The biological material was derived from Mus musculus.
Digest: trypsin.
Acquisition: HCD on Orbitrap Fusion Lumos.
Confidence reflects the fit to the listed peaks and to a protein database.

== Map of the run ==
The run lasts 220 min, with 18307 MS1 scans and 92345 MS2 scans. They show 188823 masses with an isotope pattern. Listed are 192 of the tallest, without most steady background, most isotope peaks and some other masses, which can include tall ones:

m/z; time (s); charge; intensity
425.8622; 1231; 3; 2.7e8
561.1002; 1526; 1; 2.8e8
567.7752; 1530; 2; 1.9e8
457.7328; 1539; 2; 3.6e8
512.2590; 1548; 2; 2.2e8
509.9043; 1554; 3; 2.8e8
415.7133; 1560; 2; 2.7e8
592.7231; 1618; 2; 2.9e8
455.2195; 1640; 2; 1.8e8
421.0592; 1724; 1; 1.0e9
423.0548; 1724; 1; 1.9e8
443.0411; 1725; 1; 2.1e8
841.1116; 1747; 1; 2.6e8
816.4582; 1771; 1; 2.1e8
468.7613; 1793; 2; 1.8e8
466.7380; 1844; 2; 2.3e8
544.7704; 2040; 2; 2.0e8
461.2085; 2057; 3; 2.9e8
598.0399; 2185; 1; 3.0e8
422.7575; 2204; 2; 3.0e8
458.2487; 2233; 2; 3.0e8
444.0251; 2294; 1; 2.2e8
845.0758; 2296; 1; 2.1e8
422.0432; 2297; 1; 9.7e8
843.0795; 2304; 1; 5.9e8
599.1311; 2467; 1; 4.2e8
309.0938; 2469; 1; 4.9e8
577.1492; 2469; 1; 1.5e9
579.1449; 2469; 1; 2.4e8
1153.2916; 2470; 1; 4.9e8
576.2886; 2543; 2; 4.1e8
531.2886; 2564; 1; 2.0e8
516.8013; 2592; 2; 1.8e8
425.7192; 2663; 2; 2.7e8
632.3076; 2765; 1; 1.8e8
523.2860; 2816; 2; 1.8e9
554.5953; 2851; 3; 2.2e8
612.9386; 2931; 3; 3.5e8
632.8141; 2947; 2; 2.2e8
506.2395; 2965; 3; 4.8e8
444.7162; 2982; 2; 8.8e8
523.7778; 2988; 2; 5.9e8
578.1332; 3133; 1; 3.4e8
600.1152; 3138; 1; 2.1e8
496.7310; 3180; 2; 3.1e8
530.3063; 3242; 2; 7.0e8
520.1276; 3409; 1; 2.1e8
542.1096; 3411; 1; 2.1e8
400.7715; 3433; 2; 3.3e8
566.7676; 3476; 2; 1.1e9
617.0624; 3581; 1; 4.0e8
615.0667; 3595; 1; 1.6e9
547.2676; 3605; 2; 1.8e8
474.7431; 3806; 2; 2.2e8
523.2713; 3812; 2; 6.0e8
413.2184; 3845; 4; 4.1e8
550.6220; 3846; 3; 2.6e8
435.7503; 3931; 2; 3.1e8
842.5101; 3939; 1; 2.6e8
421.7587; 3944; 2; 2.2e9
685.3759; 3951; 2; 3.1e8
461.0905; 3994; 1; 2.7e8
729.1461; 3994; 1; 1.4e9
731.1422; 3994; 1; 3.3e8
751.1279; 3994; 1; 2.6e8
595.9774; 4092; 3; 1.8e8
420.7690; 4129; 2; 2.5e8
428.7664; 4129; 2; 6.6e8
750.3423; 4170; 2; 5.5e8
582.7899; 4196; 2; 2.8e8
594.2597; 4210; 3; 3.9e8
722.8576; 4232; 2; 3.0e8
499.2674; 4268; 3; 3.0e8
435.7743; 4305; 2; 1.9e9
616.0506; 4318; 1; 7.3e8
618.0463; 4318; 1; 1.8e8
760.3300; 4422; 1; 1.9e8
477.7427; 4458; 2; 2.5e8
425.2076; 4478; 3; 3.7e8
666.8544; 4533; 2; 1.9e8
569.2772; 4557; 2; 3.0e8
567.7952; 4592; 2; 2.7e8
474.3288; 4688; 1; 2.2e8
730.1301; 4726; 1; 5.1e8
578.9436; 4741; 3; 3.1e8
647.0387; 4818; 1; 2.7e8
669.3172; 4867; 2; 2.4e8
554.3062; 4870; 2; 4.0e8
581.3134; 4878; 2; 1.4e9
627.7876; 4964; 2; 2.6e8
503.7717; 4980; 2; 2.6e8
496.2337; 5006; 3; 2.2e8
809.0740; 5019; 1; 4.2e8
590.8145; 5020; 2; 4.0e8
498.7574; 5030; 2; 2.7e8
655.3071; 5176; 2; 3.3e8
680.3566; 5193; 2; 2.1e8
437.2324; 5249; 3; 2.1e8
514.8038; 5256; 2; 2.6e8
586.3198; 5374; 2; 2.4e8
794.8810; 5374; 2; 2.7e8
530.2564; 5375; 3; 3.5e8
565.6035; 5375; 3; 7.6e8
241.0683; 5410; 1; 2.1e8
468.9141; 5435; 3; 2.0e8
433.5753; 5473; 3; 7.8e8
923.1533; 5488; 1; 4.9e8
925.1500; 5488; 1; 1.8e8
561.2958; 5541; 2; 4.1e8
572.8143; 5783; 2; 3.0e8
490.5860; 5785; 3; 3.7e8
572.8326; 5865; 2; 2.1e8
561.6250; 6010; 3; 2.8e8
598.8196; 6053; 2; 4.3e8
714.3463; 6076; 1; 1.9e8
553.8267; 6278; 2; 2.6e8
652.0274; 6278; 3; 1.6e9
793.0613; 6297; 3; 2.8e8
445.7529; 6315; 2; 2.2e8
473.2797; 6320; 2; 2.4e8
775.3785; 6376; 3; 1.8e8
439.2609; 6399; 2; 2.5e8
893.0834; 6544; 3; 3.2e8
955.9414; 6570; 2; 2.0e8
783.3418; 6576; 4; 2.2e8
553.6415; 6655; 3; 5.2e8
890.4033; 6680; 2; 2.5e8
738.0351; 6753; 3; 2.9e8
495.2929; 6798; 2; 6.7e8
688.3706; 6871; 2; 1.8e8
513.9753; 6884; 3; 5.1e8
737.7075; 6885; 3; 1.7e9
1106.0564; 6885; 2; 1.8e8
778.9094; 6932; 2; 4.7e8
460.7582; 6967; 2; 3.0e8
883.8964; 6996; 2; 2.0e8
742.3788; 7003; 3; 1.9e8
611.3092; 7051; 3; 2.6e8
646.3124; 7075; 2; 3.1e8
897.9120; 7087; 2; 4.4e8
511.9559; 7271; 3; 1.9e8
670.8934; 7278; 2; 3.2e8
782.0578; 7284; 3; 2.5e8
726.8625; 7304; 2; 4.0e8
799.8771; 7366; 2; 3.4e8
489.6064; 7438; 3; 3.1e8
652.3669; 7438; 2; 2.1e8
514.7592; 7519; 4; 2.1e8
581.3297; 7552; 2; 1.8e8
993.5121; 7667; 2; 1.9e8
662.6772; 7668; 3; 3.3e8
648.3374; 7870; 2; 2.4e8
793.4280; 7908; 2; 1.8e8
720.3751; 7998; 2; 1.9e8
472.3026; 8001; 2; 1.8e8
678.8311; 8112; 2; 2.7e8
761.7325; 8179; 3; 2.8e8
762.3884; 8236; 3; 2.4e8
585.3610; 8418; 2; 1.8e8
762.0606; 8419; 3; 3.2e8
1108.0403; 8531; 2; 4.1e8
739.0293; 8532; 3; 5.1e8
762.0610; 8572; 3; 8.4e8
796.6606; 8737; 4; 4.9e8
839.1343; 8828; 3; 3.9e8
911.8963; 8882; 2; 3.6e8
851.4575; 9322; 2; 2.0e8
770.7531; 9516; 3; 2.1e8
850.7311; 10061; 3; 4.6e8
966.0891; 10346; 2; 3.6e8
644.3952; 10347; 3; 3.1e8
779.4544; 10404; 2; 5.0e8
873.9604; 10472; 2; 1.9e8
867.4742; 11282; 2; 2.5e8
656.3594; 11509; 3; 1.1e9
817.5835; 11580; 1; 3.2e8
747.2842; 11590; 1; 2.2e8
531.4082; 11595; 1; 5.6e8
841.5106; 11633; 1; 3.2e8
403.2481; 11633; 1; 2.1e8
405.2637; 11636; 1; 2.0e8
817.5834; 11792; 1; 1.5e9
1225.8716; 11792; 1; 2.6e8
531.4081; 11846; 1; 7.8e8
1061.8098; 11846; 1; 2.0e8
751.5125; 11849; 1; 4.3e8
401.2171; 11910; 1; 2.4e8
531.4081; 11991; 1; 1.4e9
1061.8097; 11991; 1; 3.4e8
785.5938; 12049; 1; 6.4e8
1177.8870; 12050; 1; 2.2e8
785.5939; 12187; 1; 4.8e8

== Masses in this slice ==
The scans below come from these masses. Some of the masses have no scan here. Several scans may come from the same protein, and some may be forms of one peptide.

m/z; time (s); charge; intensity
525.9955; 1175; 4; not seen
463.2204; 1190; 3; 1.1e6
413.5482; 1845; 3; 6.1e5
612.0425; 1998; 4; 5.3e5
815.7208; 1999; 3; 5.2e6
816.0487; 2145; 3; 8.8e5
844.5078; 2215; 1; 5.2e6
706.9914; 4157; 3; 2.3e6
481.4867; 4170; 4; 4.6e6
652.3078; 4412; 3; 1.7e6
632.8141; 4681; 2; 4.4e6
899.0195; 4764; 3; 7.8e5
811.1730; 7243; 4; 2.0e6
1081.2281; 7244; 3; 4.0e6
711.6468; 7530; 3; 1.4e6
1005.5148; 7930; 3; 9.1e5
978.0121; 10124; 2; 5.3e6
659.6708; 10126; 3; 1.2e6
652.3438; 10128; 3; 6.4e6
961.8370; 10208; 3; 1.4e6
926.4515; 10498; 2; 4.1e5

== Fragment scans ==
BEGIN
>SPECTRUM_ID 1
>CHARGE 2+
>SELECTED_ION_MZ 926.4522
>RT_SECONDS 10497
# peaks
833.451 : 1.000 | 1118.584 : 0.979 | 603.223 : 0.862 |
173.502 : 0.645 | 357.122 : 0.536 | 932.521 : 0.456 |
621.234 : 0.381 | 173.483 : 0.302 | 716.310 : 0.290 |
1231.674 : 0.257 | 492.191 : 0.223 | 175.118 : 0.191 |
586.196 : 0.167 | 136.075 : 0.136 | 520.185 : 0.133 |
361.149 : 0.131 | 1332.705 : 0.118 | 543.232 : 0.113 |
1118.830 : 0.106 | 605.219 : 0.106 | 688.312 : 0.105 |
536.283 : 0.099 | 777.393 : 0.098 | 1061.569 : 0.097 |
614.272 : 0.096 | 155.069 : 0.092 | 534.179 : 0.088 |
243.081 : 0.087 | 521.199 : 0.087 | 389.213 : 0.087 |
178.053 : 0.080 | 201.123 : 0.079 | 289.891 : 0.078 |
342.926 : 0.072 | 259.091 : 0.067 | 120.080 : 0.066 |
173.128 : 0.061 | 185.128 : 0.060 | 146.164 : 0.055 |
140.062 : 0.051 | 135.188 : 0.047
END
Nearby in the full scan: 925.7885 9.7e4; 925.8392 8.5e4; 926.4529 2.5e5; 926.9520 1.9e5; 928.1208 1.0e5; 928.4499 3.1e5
Annotated peaks: immonium F 120.08, immonium Y 136.08, int IS-CO 173.13, y1+ 175.12, int IS 201.12, b2+ 243.08, b3+ 357.12, y3+ 389.21, a4+ 492.19, b4+ 520.19, y4+ 536.28, b5-H2O+ 603.22, b5+ 621.23, b6-H2O+ 716.31, y7+ 833.45, y8+ 932.52, y9+ 1061.57, y10+ 1118.58, y11+ 1231.67, y12+ 1332.71
Proposed sequence: (-17.03)-QMNYTIGEVPISFVDR
How sure: confident

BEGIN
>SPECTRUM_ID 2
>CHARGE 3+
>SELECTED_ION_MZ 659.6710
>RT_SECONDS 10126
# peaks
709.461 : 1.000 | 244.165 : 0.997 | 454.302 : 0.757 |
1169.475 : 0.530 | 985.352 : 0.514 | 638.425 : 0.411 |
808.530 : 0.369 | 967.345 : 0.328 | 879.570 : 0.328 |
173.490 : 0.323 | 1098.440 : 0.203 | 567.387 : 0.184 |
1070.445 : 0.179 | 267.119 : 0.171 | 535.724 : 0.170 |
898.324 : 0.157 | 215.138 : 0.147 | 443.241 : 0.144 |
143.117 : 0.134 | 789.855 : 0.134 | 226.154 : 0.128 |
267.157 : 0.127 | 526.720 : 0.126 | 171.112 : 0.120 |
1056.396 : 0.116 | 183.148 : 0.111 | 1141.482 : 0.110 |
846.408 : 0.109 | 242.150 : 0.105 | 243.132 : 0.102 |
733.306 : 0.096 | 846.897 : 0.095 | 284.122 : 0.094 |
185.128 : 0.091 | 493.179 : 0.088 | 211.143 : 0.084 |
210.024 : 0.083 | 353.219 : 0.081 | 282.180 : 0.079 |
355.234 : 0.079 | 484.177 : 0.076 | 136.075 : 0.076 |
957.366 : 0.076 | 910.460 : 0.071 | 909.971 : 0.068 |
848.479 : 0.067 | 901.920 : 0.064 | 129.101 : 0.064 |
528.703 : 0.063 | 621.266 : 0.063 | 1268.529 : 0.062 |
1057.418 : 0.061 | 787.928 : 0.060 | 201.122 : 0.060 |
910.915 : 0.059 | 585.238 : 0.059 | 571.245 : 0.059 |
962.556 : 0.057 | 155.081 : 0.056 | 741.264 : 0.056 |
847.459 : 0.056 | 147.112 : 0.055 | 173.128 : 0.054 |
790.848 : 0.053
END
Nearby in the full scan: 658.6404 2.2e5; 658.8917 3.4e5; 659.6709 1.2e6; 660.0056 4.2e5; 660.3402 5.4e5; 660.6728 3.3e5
Annotated peaks: y1-H2O+ 129.10, int AV-CO 143.12, y1+ 147.11, int AV 171.11, int SI-CO 173.13, int IP-CO 183.15, int AI 185.13, int SI 201.12, int IP 211.14, y2-H2O+ 226.15, int AVA 242.15, y2+ 244.17, int AIP 282.18, int AAIP 353.22, y7++ 355.23, y4+ 454.30, y5+ 567.39, y6+ 638.43, y7+ 709.46, y15++ 787.93, y8+ 808.53, y9+ 879.57, b8+ 898.32, y17++ 909.97, a9+ 957.37, b9-H2O+ 967.35, b9+ 985.35, a10+ 1070.45, b10+ 1098.44, a11+ 1141.48, b11+ 1169.48
Proposed sequence: GTDEC(+57.02)AIESIAVAAIPIPK with a sodium ion in place of a proton (+21.982 Da) (unlocalised)
How sure: fairly confident

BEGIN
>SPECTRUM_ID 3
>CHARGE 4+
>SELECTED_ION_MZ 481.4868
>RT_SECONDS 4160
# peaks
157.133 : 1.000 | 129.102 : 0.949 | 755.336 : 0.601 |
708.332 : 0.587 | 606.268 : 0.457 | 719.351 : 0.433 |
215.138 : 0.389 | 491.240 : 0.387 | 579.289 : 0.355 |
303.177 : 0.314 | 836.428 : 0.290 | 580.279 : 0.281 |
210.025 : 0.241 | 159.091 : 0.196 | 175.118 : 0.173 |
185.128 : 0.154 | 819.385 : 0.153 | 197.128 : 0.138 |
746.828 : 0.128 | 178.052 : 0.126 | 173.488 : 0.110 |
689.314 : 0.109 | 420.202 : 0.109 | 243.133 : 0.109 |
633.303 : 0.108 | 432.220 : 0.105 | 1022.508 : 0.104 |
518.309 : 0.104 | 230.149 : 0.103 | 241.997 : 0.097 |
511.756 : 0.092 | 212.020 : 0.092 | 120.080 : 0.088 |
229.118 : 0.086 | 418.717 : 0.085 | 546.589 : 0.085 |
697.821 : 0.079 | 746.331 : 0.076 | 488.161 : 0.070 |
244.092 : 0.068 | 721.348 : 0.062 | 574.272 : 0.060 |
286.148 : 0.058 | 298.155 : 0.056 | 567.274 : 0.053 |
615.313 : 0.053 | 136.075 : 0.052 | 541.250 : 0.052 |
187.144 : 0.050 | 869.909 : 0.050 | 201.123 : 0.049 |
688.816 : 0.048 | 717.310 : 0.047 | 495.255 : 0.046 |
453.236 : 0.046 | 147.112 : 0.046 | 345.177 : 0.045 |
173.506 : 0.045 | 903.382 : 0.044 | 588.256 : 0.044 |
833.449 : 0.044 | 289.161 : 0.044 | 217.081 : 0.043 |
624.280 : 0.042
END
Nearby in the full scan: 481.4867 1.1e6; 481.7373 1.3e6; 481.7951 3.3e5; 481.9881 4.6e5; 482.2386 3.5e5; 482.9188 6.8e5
Annotated peaks: immonium F 120.08, a2+ 157.13, immonium W 159.09, y1+ 175.12, b2+ 185.13, int IT-CO 187.14, int IT-H2O 197.13, int IT 215.14, int TK 230.15, int EN 244.09, y2-NH3+ 286.15, y2+ 303.18, int TKD 345.18, y6++ 418.72, y3+ 432.22, int DENE 488.16, y7++ 511.76, y12+++ 546.59, y8-H2O++ 567.27, y4+ 579.29, y13+++ 580.28, y9++ 633.30, y10-H2O++ 688.82, y10-NH3++ 689.31, y10++ 697.82, y5+ 708.33, y11-H2O++ 746.33, y11-NH3++ 746.83, y11++ 755.34, y12++ 819.39, y6+ 836.43, y13++ 869.91, y7+ 1022.51
Proposed sequence: AITKDENEWKEFEQR
How sure: confident

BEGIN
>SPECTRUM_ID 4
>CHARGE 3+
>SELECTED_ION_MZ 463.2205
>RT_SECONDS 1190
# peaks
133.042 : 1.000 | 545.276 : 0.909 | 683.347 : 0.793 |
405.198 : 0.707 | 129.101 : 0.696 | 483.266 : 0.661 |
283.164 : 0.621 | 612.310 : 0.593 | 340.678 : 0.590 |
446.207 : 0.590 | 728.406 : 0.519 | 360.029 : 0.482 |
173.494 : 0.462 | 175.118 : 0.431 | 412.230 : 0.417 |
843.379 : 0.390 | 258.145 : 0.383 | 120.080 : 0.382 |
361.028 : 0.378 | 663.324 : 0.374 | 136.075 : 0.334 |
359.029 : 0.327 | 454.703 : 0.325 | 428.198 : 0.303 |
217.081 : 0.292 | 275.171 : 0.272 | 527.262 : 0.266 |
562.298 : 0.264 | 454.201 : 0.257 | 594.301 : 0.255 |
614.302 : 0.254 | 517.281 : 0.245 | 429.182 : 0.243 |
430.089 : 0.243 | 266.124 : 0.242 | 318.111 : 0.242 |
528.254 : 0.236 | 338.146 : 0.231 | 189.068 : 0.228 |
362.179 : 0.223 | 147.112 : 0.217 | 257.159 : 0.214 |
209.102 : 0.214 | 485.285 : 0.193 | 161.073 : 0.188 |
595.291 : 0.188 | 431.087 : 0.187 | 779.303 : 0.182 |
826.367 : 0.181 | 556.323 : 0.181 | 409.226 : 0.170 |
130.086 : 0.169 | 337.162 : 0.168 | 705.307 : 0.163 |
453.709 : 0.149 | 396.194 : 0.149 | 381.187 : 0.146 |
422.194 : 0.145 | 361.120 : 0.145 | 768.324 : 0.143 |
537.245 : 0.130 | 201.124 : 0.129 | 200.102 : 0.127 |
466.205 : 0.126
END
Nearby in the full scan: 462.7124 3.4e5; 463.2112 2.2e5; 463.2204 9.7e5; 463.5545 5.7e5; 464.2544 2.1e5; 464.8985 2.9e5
Annotated peaks: y1-H2O+ 129.10, y1-NH3+ 130.09, immonium C(cam) 133.04, y1+ 147.11, y2-H2O+ 257.16, y2-NH3+ 258.15, y2+ 275.17, int GME 318.11, int AHQ 337.16, int EAH 338.15, int C(+57.02)AE 361.12, y3+ 412.23, y7++ 422.19, b4-H2O+ 428.20, b4-NH3+ 429.18, b4+ 446.21, int EAHQ 466.21, y4+ 483.27, a5+ 517.28, b5-H2O+ 527.26, b5-NH3+ 528.25, b5+ 545.28, y5-H2O+ 594.30, y5+ 612.31, y6+ 683.35, b6+ 705.31, y7+ 843.38
Proposed sequence: KGMEVC(+57.02)AEAHQK
How sure: confident

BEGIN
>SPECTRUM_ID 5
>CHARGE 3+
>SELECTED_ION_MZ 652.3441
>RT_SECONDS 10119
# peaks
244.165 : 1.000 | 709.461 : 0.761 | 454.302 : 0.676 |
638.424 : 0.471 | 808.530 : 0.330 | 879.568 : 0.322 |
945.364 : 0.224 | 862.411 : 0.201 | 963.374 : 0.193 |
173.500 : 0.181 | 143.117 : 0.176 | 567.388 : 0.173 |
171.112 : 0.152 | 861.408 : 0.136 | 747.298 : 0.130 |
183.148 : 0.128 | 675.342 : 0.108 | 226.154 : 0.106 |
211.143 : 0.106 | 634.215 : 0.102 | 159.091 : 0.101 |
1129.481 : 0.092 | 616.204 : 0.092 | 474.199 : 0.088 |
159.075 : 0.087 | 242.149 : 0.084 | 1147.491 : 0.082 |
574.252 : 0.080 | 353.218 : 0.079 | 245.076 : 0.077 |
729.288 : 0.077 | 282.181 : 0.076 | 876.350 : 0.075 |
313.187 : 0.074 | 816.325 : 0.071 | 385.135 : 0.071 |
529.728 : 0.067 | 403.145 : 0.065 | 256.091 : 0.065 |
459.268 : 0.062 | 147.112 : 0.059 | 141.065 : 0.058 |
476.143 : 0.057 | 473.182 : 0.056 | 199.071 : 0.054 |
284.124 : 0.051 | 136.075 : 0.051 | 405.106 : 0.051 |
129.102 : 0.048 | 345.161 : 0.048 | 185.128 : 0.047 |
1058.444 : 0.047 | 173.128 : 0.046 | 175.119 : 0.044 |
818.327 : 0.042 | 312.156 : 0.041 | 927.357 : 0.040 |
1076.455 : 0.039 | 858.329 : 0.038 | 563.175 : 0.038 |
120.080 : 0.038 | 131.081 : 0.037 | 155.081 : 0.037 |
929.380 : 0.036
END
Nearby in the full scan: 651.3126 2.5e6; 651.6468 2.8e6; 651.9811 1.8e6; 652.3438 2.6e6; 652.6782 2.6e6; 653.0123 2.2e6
Against scan 2, this peptide measures about 21.98 Da lighter. The peaks in common include scan 2's y1+, y2+, y4+, y5+, y6+, y7+, y8+ and y9+. Moved by the same mass: that scan's b8+ to 876.35, b9+ to 963.37, b10+ to 1076.46, b11+ to 1147.49.
Annotated peaks: y1-H2O+ 129.10, a2+ 131.08, b2-H2O+ 141.07, int AV-CO 143.12, y1+ 147.11, b2+ 159.08, int AV 171.11, int IP-CO 183.15, int AI 185.13, int IP 211.14, y2-H2O+ 226.15, int AVA 242.15, y2+ 244.17, int DE 245.08, b3-H2O+ 256.09, int AIP 282.18, int AVAA 313.19, int C(+57.02)AI 345.16, int AAIP 353.22, b4-H2O+ 385.14, b4+ 403.15, int DEC(+57.02) 405.11, y4+ 454.30, int EC(+57.02)AI 474.20, int DEC(+57.02)A 476.14, b5+ 563.18, y5+ 567.39, b6-H2O+ 616.20, b6+ 634.22, y6+ 638.42, y7+ 709.46, b7-H2O+ 729.29, b7+ 747.30, y8+ 808.53, b8-H2O+ 858.33, b8+ 876.35, y9+ 879.57, b9-H2O+ 945.36, b9+ 963.37, b10-H2O+ 1058.44, b10+ 1076.46, b11-H2O+ 1129.48, b11+ 1147.49
Proposed sequence: GTDEC(+57.02)AIESIAVAAIPIPK
How sure: confident
Probably co-isolated: GPELLTM(+15.99)WFGESEANVR, charge 3, m/z 651.31; its peaks: b2+ 155.08, y1+ 175.12, b3+ 284.12, y4+ 459.27, y6+ 675.34, y8+ 861.41

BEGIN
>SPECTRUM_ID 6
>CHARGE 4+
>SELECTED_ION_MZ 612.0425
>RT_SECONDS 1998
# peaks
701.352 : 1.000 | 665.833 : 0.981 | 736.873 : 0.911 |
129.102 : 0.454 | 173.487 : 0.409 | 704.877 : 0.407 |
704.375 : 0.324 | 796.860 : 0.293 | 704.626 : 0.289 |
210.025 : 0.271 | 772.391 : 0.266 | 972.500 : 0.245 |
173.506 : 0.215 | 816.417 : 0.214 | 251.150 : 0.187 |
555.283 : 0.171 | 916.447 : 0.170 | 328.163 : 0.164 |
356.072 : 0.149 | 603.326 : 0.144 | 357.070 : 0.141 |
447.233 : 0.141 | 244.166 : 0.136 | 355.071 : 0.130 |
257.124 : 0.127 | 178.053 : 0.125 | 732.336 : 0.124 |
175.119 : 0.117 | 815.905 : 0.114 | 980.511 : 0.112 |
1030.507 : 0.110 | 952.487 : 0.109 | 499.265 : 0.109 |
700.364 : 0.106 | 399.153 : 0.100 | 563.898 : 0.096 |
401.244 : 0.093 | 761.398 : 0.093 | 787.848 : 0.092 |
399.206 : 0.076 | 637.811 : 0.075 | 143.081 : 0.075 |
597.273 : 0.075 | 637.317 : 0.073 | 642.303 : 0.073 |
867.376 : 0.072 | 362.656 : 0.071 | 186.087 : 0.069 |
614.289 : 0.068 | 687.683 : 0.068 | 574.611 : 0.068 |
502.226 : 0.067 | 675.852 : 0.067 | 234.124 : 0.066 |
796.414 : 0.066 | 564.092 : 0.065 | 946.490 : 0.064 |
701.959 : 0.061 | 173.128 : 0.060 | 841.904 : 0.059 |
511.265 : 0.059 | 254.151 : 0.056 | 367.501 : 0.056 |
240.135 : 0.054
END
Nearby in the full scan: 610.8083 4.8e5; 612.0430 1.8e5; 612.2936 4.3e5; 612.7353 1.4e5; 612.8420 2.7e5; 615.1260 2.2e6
Annotated peaks: b2+ 143.08, y1+ 175.12, int AN 186.09, b3+ 257.12, b4+ 328.16, b5+ 399.21, y5+ 447.23, b8-NH3+ 597.27, b8+ 614.29, y14++ 637.32, y15++ 665.83, y16++ 701.35, y8+ 704.38, y17++ 736.87, y9+ 761.40, y18++ 772.39, y19++ 815.91, y22++ 916.45, y12+ 1030.51
Proposed sequence: AANAASGAGGSSAAAGSRPGDGGSLGSGAR
How sure: confident

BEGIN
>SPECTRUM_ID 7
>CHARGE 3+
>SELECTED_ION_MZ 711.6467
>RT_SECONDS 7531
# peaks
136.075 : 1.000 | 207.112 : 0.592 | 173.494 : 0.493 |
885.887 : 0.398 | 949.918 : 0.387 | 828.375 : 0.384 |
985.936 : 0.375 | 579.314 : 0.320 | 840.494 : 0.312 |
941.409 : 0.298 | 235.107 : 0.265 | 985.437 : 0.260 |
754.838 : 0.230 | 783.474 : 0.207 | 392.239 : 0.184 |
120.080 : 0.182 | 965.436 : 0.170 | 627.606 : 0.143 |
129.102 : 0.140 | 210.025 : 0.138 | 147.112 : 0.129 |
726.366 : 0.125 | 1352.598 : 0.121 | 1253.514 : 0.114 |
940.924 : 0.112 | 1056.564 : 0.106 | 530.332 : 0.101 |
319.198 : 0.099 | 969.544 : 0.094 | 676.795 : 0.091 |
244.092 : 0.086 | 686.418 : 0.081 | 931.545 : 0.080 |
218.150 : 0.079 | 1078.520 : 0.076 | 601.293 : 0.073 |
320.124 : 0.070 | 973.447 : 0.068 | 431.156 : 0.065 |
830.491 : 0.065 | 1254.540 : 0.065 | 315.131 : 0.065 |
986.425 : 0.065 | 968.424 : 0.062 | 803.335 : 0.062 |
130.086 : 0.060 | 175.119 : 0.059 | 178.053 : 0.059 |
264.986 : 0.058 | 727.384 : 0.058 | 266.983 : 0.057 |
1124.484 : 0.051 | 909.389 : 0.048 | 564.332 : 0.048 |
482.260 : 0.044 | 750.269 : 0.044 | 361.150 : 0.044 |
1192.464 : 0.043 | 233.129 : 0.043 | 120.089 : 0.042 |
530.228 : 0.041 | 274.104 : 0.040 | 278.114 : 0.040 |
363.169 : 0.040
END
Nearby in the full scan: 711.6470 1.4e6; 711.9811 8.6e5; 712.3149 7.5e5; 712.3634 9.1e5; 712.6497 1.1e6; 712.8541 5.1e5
Annotated peaks: immonium F 120.08, y1-H2O+ 129.10, y1-NH3+ 130.09, immonium Y 136.08, y1+ 147.11, a2+ 207.11, y2+ 218.15, b2+ 235.11, int QD 244.09, int AQD 315.13, y3+ 319.20, int DFG 320.12, b3+ 363.17, y4+ 482.26, y5+ 579.31, y11++ 676.80, y13++ 754.84, y14++ 828.38, y15++ 885.89, y16-H2O++ 940.92, y16-NH3++ 941.41, y16++ 949.92, y8+ 973.45, y17++ 985.44, y17++ isotope 985.94, y9+ 1124.48, y10+ 1253.51, y11+ 1352.60
Proposed sequence: YAQDFGVVEESC(+57.02)FPYTAK with a sodium ion in place of a proton (+21.982 Da) (unlocalised)
How sure: fairly confident

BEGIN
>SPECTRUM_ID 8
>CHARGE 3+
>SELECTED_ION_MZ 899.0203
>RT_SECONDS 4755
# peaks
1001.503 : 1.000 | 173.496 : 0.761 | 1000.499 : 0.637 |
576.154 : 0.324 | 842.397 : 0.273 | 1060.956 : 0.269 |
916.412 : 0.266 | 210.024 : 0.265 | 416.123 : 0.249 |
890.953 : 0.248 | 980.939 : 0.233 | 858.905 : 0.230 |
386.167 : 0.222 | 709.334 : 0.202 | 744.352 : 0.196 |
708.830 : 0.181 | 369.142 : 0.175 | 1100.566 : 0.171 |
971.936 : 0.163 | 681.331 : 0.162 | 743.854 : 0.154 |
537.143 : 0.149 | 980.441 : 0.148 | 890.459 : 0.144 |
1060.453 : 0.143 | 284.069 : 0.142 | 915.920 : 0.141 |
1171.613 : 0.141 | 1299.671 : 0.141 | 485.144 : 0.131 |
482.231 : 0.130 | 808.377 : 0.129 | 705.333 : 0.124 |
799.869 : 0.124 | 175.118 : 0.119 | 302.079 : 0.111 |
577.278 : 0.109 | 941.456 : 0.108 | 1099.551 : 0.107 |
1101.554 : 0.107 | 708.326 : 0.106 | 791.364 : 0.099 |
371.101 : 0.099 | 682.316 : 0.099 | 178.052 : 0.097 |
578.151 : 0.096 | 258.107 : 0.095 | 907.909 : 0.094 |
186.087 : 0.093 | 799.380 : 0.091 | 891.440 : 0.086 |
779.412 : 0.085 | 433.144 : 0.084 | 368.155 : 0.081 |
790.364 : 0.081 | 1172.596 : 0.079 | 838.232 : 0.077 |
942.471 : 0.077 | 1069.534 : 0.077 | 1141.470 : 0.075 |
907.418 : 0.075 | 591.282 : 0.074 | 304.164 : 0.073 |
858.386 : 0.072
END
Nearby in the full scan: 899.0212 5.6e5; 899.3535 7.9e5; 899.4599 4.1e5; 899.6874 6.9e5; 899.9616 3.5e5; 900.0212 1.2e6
Annotated peaks: y1+ 175.12, b3-H2O+ 284.07, b3+ 302.08, y2+ 304.16, b4+ 416.12, b5+ 576.15, y4+ 577.28, y5+ 705.33, y11++ 708.33, y11++ isotope 708.83, y11++ 2nd isotope 709.33, y12++ 743.85, y12++ isotope 744.35, y13-NH3++ 799.38, y6+ 842.40, y14++ 858.39, y15-NH3++ 907.42, y15++ 915.92, y7+ 941.46, y16-NH3++ 971.94, y16++ 980.44, y16++ isotope 980.94, y17++ 1060.45, y17++ isotope 1060.96, y8+ 1069.53
Proposed sequence: C(+39.99)SANC(+57.02)C(+57.02)EDTQASMQQVHQC(+57.02)IER
How sure: leaning

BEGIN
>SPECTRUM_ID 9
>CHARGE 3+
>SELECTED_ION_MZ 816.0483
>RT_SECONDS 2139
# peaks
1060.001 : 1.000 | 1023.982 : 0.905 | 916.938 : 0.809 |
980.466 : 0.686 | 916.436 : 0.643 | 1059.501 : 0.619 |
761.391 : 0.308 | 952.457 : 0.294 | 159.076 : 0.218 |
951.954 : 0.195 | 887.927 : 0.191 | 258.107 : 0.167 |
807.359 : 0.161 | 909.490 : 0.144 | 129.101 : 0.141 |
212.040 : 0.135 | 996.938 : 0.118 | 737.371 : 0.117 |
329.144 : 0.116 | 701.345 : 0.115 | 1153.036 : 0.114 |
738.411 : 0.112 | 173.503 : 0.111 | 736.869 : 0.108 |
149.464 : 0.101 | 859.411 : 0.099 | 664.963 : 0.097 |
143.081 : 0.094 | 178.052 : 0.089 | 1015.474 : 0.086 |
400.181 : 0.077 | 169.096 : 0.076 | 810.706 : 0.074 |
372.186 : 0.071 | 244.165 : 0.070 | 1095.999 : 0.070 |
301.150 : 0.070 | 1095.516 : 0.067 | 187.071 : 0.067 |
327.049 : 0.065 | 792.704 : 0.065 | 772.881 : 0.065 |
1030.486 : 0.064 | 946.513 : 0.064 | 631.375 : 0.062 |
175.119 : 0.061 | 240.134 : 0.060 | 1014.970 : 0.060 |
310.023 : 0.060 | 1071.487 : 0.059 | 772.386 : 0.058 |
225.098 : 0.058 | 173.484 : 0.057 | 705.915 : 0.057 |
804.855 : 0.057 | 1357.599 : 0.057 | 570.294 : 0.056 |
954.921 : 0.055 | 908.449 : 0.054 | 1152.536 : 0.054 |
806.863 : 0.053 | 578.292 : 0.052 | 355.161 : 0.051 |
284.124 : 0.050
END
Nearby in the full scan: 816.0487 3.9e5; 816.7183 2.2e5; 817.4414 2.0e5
Compared with scan 6, this peptide measures about 0.98 Da heavier. Shared peaks include scan 6's b2+, y1+, y9+, y12+, y16++, y17++, y18++ and y22++. Moved by the same mass: that scan's b3+ to 258.11, b4+ to 329.14, b5+ to 400.18.
Annotated peaks: b2+ 143.08, int AS 159.08, y1+ 175.12, int AN(+0.98) 187.07, b3+ 258.11, a4+ 301.15, b4+ 329.14, y9-H2O++ 372.19, b5+ 400.18, y16++ 701.35, y17++ 736.87, y17++ isotope 737.37, y9+ 761.39, y18++ 772.39, y20++ 859.41, y21++ 887.93, y22++ 916.44, y22++ isotope 916.94, y23++ 951.95, y23++ isotope 952.46, y24++ 980.47, y25-H2O++ 1014.97, y25-NH3++ 1015.47, y25++ 1023.98, y12+ 1030.49, y26++ 1059.50, y26++ isotope 1060.00, y28++ 1152.54, y28++ isotope 1153.04
Proposed sequence: AAN(+0.98)AASGAGGSSAAAGSRPGDGGSLGSGAR
How sure: confident

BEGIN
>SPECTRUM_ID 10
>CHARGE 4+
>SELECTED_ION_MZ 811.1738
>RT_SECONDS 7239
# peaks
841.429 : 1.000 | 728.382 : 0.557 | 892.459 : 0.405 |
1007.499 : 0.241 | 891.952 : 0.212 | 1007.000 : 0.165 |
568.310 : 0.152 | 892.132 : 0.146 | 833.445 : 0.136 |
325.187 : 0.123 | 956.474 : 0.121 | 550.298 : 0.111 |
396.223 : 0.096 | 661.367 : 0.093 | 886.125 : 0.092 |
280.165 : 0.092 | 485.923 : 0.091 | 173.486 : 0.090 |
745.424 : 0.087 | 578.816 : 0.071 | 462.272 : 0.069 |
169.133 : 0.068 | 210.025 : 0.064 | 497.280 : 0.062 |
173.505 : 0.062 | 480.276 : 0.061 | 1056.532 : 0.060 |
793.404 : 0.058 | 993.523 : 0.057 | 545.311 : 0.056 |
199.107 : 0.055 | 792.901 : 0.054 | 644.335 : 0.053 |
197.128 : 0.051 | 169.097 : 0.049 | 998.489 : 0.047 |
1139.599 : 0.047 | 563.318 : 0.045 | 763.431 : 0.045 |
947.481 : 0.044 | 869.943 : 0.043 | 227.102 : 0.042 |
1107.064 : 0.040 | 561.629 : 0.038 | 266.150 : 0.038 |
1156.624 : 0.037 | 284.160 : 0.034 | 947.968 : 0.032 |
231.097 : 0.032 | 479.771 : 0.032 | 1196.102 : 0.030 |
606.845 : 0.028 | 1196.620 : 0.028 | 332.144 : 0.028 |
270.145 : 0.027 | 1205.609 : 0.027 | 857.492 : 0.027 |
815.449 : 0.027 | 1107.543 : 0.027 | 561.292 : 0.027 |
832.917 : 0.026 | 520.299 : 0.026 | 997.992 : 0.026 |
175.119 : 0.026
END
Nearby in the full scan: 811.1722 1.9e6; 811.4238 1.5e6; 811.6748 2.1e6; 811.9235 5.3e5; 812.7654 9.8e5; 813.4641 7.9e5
Annotated peaks: int AP 169.10, int PV-CO 169.13, y1+ 175.12, int PV 197.13, int TP 199.11, int PE 227.10, int TE 231.10, int APP 266.15, b3+ 270.15, int PVQ 325.19, int TET 332.14, int APVQ 396.22, int PPAPV 462.27, y14+++ 485.92, b6-H2O+ 550.30, y16+++ 561.29, y16+++ isotope 561.63, int PPAPVT 563.32, b6+ 568.31, y11++ 578.82, y12++ 644.34, y14++ 728.38, y15++ 792.90, y15++ isotope 793.40, b9-H2O+ 815.45, y16-NH3++ 832.92, b9+ 833.45, y16++ 841.43, y17++ 891.95, y26+++ 892.13, y26+++ isotope 892.46, y18-NH3++ 947.97, y18++ 956.47, y19-H2O++ 997.99, y19-NH3++ 998.49, y19++ 1007.00, y19++ isotope 1007.50, y20++ 1056.53, y21++ 1107.06, y11-NH3+ 1139.60, y11+ 1156.62, y23-H2O++ 1196.10
Proposed sequence: TAPVQAPPAPVTVTETPEPAMPSGVYRPPGAR
How sure: fairly confident

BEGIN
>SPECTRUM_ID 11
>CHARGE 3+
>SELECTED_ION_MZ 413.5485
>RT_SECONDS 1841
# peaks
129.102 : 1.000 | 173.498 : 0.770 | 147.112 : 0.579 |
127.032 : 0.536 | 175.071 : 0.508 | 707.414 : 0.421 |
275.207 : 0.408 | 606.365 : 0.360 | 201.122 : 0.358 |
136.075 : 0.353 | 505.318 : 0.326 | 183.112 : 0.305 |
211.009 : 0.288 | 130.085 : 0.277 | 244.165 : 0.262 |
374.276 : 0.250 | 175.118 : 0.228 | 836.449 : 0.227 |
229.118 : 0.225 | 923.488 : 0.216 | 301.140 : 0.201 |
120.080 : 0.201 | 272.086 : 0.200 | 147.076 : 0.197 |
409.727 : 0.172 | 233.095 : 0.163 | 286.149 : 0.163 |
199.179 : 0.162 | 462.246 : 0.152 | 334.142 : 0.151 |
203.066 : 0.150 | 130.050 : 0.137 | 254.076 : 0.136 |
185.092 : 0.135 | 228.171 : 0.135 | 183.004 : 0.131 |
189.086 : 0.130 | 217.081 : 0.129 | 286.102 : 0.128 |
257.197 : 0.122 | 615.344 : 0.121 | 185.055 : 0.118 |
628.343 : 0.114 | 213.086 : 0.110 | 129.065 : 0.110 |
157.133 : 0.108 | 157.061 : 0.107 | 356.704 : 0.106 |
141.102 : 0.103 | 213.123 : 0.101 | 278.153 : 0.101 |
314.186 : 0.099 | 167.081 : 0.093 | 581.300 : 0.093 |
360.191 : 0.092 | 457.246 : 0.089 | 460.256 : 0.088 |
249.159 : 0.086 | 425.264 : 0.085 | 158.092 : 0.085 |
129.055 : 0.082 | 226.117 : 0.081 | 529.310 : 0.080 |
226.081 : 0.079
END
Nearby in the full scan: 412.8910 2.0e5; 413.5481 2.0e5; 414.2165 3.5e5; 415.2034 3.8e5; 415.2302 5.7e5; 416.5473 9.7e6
Annotated peaks: y1-H2O+ 129.10, y1-NH3+ 130.09, y1+ 147.11, a2+ 201.12, b2+ 229.12, y2-H2O+ 257.20, y2+ 275.21, int TTM 334.14, y3+ 374.28, y7-H2O++ 409.73, int TMVK 460.26, y8++ 462.25, y4+ 505.32, y5+ 606.37, y6+ 707.41, y7+ 836.45, y8+ 923.49
Proposed sequence: LDSSETTMVKK
How sure: confident

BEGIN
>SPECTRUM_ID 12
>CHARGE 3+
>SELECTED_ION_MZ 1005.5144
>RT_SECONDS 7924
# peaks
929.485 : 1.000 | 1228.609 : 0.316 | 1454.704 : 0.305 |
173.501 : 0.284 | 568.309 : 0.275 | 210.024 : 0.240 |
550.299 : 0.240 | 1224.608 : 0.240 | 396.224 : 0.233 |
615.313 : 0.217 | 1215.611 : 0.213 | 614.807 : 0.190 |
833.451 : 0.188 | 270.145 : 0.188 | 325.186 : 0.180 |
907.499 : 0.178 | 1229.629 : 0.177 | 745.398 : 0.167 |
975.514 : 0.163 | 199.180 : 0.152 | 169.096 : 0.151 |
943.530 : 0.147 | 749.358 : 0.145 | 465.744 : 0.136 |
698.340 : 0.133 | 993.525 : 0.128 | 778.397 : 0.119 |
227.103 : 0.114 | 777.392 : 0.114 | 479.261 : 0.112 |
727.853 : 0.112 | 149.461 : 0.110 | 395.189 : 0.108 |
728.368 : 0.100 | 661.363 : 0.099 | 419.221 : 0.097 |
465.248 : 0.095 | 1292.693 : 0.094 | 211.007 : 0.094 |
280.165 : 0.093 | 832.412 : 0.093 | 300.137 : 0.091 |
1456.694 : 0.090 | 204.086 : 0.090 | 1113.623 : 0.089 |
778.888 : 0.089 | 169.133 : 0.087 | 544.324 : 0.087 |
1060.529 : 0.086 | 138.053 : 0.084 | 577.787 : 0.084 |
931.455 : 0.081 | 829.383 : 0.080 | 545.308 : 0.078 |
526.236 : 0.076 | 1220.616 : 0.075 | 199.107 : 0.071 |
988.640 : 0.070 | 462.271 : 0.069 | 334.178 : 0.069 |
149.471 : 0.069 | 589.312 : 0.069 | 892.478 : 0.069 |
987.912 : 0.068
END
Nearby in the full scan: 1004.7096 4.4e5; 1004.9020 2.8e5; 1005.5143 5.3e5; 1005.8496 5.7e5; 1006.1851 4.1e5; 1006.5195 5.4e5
Compared with scan 10, this peptide measures about 227.14 Da lighter. Recurring here: that scan's b3+, b6+ and b9+. Moved by the same mass, divided by the ion's charge: that scan's y11+ to 929.49 (y9+ here), y11++ to 465.25 (y9++ here), y14++ to 614.81 (y12++ here), y16++ to 727.85 (y14++ here), y17++ to 778.40 (y15++ here).
Annotated peaks: int AP 169.10, int TP 199.11, int PE 227.10, b3+ 270.15, int PAM 300.14, int PVQ 325.19, int APVQ 396.22, int PPAPV 462.27, y9++ 465.25, b5-H2O+ 479.26, int PEPAM 526.24, b6-H2O+ 550.30, b6+ 568.31, y5+ 589.31, y12++ 614.81, y12++ isotope 615.31, y14++ 727.85, y7-NH3+ 728.37, y7+ 745.40, y15++ 778.40, b9+ 833.45, y9+ 929.49, y10+ 1060.53, y24-NH3++ 1215.61, y12+ 1228.61, y14+ 1454.70
Proposed sequence: TAPVQAPPAPVTVTETPEPAMPSGVYRPPG
How sure: fairly confident

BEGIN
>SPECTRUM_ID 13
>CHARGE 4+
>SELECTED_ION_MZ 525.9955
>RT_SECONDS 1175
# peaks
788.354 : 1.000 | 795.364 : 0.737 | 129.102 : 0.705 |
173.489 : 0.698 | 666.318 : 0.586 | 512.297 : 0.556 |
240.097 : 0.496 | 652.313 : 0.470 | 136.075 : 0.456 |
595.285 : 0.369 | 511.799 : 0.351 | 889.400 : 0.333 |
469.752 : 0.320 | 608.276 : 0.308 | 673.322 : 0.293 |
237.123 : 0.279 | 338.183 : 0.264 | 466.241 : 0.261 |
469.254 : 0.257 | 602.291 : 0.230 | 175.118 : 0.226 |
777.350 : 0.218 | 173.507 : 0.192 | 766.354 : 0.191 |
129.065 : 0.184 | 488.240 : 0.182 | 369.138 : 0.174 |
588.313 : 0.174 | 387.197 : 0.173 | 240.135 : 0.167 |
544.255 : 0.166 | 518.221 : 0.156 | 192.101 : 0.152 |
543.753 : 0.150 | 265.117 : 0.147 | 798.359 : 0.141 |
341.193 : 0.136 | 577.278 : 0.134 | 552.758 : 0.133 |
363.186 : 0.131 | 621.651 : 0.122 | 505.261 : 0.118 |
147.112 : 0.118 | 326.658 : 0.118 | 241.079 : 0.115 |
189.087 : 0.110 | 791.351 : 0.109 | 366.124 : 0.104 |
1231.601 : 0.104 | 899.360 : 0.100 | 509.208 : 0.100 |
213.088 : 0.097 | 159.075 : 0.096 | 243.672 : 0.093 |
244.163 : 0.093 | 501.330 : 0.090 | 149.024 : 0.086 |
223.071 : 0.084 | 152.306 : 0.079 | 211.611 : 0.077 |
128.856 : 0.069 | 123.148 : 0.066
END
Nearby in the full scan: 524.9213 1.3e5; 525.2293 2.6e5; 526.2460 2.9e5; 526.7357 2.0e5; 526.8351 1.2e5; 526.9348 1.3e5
Annotated peaks: y1-H2O+ 129.10, immonium Y 136.08, y1+ 147.11, y6++ 363.19, y8++ 488.24, y9-H2O++ 543.75, y9-H2O++ isotope 544.26, y9++ 552.76, y5+ 588.31, y10-NH3++ 608.28, y11++ 652.31, b6-H2O+ 666.32, y7-NH3+ 795.36, b7+ 798.36
Proposed sequence: VKDEPDNAQEYSHGQQQK
How sure: fairly confident

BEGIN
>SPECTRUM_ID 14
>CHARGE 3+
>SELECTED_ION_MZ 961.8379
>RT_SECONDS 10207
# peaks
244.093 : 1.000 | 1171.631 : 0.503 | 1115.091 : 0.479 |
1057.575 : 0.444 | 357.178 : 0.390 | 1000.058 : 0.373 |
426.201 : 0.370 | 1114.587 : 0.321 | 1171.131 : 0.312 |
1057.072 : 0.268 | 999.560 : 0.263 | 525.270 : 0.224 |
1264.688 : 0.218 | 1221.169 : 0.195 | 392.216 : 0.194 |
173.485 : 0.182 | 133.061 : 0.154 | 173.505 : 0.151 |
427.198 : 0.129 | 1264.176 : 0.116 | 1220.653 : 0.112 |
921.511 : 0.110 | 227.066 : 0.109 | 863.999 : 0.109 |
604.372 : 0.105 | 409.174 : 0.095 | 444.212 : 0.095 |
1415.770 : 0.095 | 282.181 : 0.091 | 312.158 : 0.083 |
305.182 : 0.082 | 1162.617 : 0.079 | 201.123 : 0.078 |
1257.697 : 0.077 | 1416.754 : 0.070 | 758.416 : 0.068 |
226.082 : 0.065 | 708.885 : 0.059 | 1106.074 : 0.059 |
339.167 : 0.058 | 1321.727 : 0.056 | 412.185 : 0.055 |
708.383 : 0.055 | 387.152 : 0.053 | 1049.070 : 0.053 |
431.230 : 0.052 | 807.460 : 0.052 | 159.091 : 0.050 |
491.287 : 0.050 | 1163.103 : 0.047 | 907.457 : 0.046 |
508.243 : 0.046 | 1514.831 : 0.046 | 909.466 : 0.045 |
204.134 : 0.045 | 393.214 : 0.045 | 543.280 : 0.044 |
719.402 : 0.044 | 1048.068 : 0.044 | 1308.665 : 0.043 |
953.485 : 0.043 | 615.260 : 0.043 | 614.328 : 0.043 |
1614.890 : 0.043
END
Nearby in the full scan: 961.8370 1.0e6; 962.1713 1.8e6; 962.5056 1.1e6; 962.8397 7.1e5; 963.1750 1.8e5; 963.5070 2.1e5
Annotated peaks: int LS 201.12, y2+ 204.13, b2-H2O+ 226.08, b2-NH3+ 227.07, b2+ 244.09, y3+ 305.18, b3-H2O+ 339.17, b3+ 357.18, int DN(+0.98)GV 387.15, y4+ 392.22, b4-H2O+ 426.20, b4+ 444.21, y5+ 491.29, b5-H2O+ 525.27, b5+ 543.28, y6+ 604.37, y14++ 708.38, y14++ isotope 708.89, y7+ 719.40, y16++ 807.46, y17++ 864.00, y18++ 921.51, y20++ 999.56, y20++ isotope 1000.06, y21-H2O++ 1048.07, y21++ 1057.07, y21++ isotope 1057.58, y22-NH3++ 1106.07, y22++ 1114.59, y22++ isotope 1115.09, y23-NH3++ 1162.62, y23++ 1171.13, y23++ isotope 1171.63, y24++ 1220.65, y12+ 1257.70, y25++ 1264.18, y25++ isotope 1264.69, y14+ 1415.77, y15+ 1514.83
Proposed sequence: DQLSVLDN(+0.98)GVDIVVGTPGRLDDLVSTGK
How sure: confident

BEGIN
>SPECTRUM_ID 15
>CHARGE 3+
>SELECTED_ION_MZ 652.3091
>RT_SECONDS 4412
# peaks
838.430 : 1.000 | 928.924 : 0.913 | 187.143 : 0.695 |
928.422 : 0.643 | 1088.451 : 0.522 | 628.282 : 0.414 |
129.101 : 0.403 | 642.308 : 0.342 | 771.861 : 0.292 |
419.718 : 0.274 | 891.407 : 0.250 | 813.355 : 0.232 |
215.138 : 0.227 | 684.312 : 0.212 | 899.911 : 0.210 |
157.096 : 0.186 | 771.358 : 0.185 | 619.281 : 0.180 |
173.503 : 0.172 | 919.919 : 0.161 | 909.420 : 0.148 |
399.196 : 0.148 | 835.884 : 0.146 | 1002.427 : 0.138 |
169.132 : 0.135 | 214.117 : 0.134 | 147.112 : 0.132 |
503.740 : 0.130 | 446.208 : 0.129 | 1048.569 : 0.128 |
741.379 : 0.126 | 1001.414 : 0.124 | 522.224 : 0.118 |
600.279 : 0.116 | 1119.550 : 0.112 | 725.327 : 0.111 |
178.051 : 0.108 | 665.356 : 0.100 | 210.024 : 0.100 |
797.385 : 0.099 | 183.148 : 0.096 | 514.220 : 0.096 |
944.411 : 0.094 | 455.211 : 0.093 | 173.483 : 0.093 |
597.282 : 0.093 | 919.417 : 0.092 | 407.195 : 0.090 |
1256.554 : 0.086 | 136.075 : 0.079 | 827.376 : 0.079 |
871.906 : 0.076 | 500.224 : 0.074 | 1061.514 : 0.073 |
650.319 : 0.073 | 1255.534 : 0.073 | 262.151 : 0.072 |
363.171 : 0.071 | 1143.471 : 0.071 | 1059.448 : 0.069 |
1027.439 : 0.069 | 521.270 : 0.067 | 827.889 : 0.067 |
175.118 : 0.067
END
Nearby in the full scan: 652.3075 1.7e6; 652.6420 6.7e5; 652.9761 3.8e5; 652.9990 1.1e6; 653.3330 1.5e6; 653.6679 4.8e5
Annotated peaks: a2+ 129.10, y1+ 147.11, b2+ 157.10, b3+ 214.12, y6++ 399.20, y3+ 407.20, y8++ 514.22, y4+ 522.22, y16+++ 600.28, y10-H2O++ 619.28, y10++ 628.28, y5+ 650.32, y13++ 771.36, y13++ isotope 771.86, y6+ 797.39, y14-NH3++ 827.38, y14++ 835.88, y16-NH3++ 891.41, y16++ 899.91, y17-H2O++ 919.42, y17-NH3++ 919.92, y17++ 928.42, y17++ isotope 928.92, y8+ 1027.44, y10+ 1255.53
Proposed sequence: VGGAEGTKLDDDFKDMEK
How sure: confident
Probably co-isolated: TLSGMESYC(+57.02)VR, charge 2, m/z 651.79; its peaks: y1+ 175.12, b2+ 215.14, y4+ 597.28, y5+ 684.31, y6+ 813.36, y8+ 1001.41, y9+ 1088.45

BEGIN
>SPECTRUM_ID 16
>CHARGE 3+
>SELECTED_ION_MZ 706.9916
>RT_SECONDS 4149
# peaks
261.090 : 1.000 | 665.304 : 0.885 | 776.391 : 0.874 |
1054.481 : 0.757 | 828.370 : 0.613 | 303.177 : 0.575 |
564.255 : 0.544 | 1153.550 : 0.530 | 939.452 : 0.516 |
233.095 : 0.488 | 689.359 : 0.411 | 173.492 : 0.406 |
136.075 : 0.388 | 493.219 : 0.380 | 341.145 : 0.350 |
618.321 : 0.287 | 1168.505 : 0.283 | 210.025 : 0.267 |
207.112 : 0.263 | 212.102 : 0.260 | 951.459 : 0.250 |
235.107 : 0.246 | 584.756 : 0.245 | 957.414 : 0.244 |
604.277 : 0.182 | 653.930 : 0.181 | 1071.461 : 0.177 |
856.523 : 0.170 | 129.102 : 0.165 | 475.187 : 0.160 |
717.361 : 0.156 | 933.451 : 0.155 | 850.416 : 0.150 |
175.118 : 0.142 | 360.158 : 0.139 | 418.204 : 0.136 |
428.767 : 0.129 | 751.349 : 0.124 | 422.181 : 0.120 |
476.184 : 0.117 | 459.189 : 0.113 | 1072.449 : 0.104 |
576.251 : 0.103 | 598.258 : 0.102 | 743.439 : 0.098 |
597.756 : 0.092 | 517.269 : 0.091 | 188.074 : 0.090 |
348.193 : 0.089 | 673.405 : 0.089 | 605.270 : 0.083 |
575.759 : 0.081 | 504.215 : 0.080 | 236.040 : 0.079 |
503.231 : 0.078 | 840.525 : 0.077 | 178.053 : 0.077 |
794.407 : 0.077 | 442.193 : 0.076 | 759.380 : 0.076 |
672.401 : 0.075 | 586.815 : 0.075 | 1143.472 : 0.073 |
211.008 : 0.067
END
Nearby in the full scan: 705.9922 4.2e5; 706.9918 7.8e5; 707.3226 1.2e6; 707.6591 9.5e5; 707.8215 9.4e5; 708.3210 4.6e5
Annotated peaks: immonium Y 136.08, y1+ 175.12, a2+ 207.11, b2+ 235.11, int PNE 341.15, b3+ 348.19, y3+ 422.18, int TPNE 442.19, y4-NH3+ 476.18, y4+ 493.22, int KDC(+57.02)V 503.23, y5+ 564.26, y10-H2O++ 575.76, y10-NH3++ 576.25, y10++ 584.76, y6+ 665.30, b6+ 751.35, y7+ 828.37, b7+ 850.42, b8-H2O+ 933.45, b8+ 951.46, y8+ 957.41, y9+ 1071.46, y10+ 1168.51
Proposed sequence: AYIKDC(+57.02)VTPNEYTAAC(+57.02)SR
How sure: confident

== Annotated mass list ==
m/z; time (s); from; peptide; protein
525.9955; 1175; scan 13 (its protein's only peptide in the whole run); VKDEPDNAQEYSHGQQQK; Zmym4 (rests on one peptide)
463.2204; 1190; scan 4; KGMEVC(+57.02)AEAHQK; Ccl7
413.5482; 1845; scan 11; LDSSETTMVKK; Sae1
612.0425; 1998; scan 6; AANAASGAGGSSAAAGSRPGDGGSLGSGAR; Cdv3
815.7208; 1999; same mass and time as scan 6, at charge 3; AANAASGAGGSSAAAGSRPGDGGSLGSGAR; Cdv3
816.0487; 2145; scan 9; AAN(+0.98)AASGAGGSSAAAGSRPGDGGSLGSGAR; Cdv3
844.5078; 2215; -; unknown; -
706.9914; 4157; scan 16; AYIKDC(+57.02)VTPNEYTAAC(+57.02)SR; Vps28
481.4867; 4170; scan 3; AITKDENEWKEFEQR; Cdv3
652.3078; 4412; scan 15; VGGAEGTKLDDDFKDMEK; Sh3gl1
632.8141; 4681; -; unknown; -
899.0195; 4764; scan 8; C(+39.99)SANC(+57.02)C(+57.02)EDTQASMQQVHQC(+57.02)IER (uncertain); Fam136a, if the peptide is right
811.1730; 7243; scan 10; TAPVQAPPAPVTVTETPEPAMPSGVYRPPGAR; Cdv3
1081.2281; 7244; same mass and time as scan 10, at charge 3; TAPVQAPPAPVTVTETPEPAMPSGVYRPPGAR; Cdv3
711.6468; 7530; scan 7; YAQDFGVVEESC(+57.02)FPYTAK + a sodium ion in place of a proton (+21.982 Da) (site open); Ctsc
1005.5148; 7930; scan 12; TAPVQAPPAPVTVTETPEPAMPSGVYRPPG; Cdv3
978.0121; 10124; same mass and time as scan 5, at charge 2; GTDEC(+57.02)AIESIAVAAIPIPK; Ctsc
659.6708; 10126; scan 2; GTDEC(+57.02)AIESIAVAAIPIPK plus a sodium ion in place of a proton (+21.982 Da), site not determined; Ctsc
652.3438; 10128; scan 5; GTDEC(+57.02)AIESIAVAAIPIPK; Ctsc
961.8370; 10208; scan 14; DQLSVLDN(+0.98)GVDIVVGTPGRLDDLVSTGK; Ddx1
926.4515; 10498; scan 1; (-17.03)-QMNYTIGEVPISFVDR; Dpm1

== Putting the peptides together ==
- Scans 2, 5 and 7: 2 peptides of Dipeptidyl peptidase 1 (Ctsc, P97821). These scans cover residues 309-326 and 443-461 of its 462 residues.
- Scans 3, 6, 9, 10 and 12: 4 peptides of Protein CDV3 (Cdv3, Q4VAA2). These scans cover residues 28-57, 102-116 and 167-198 of its 281 residues.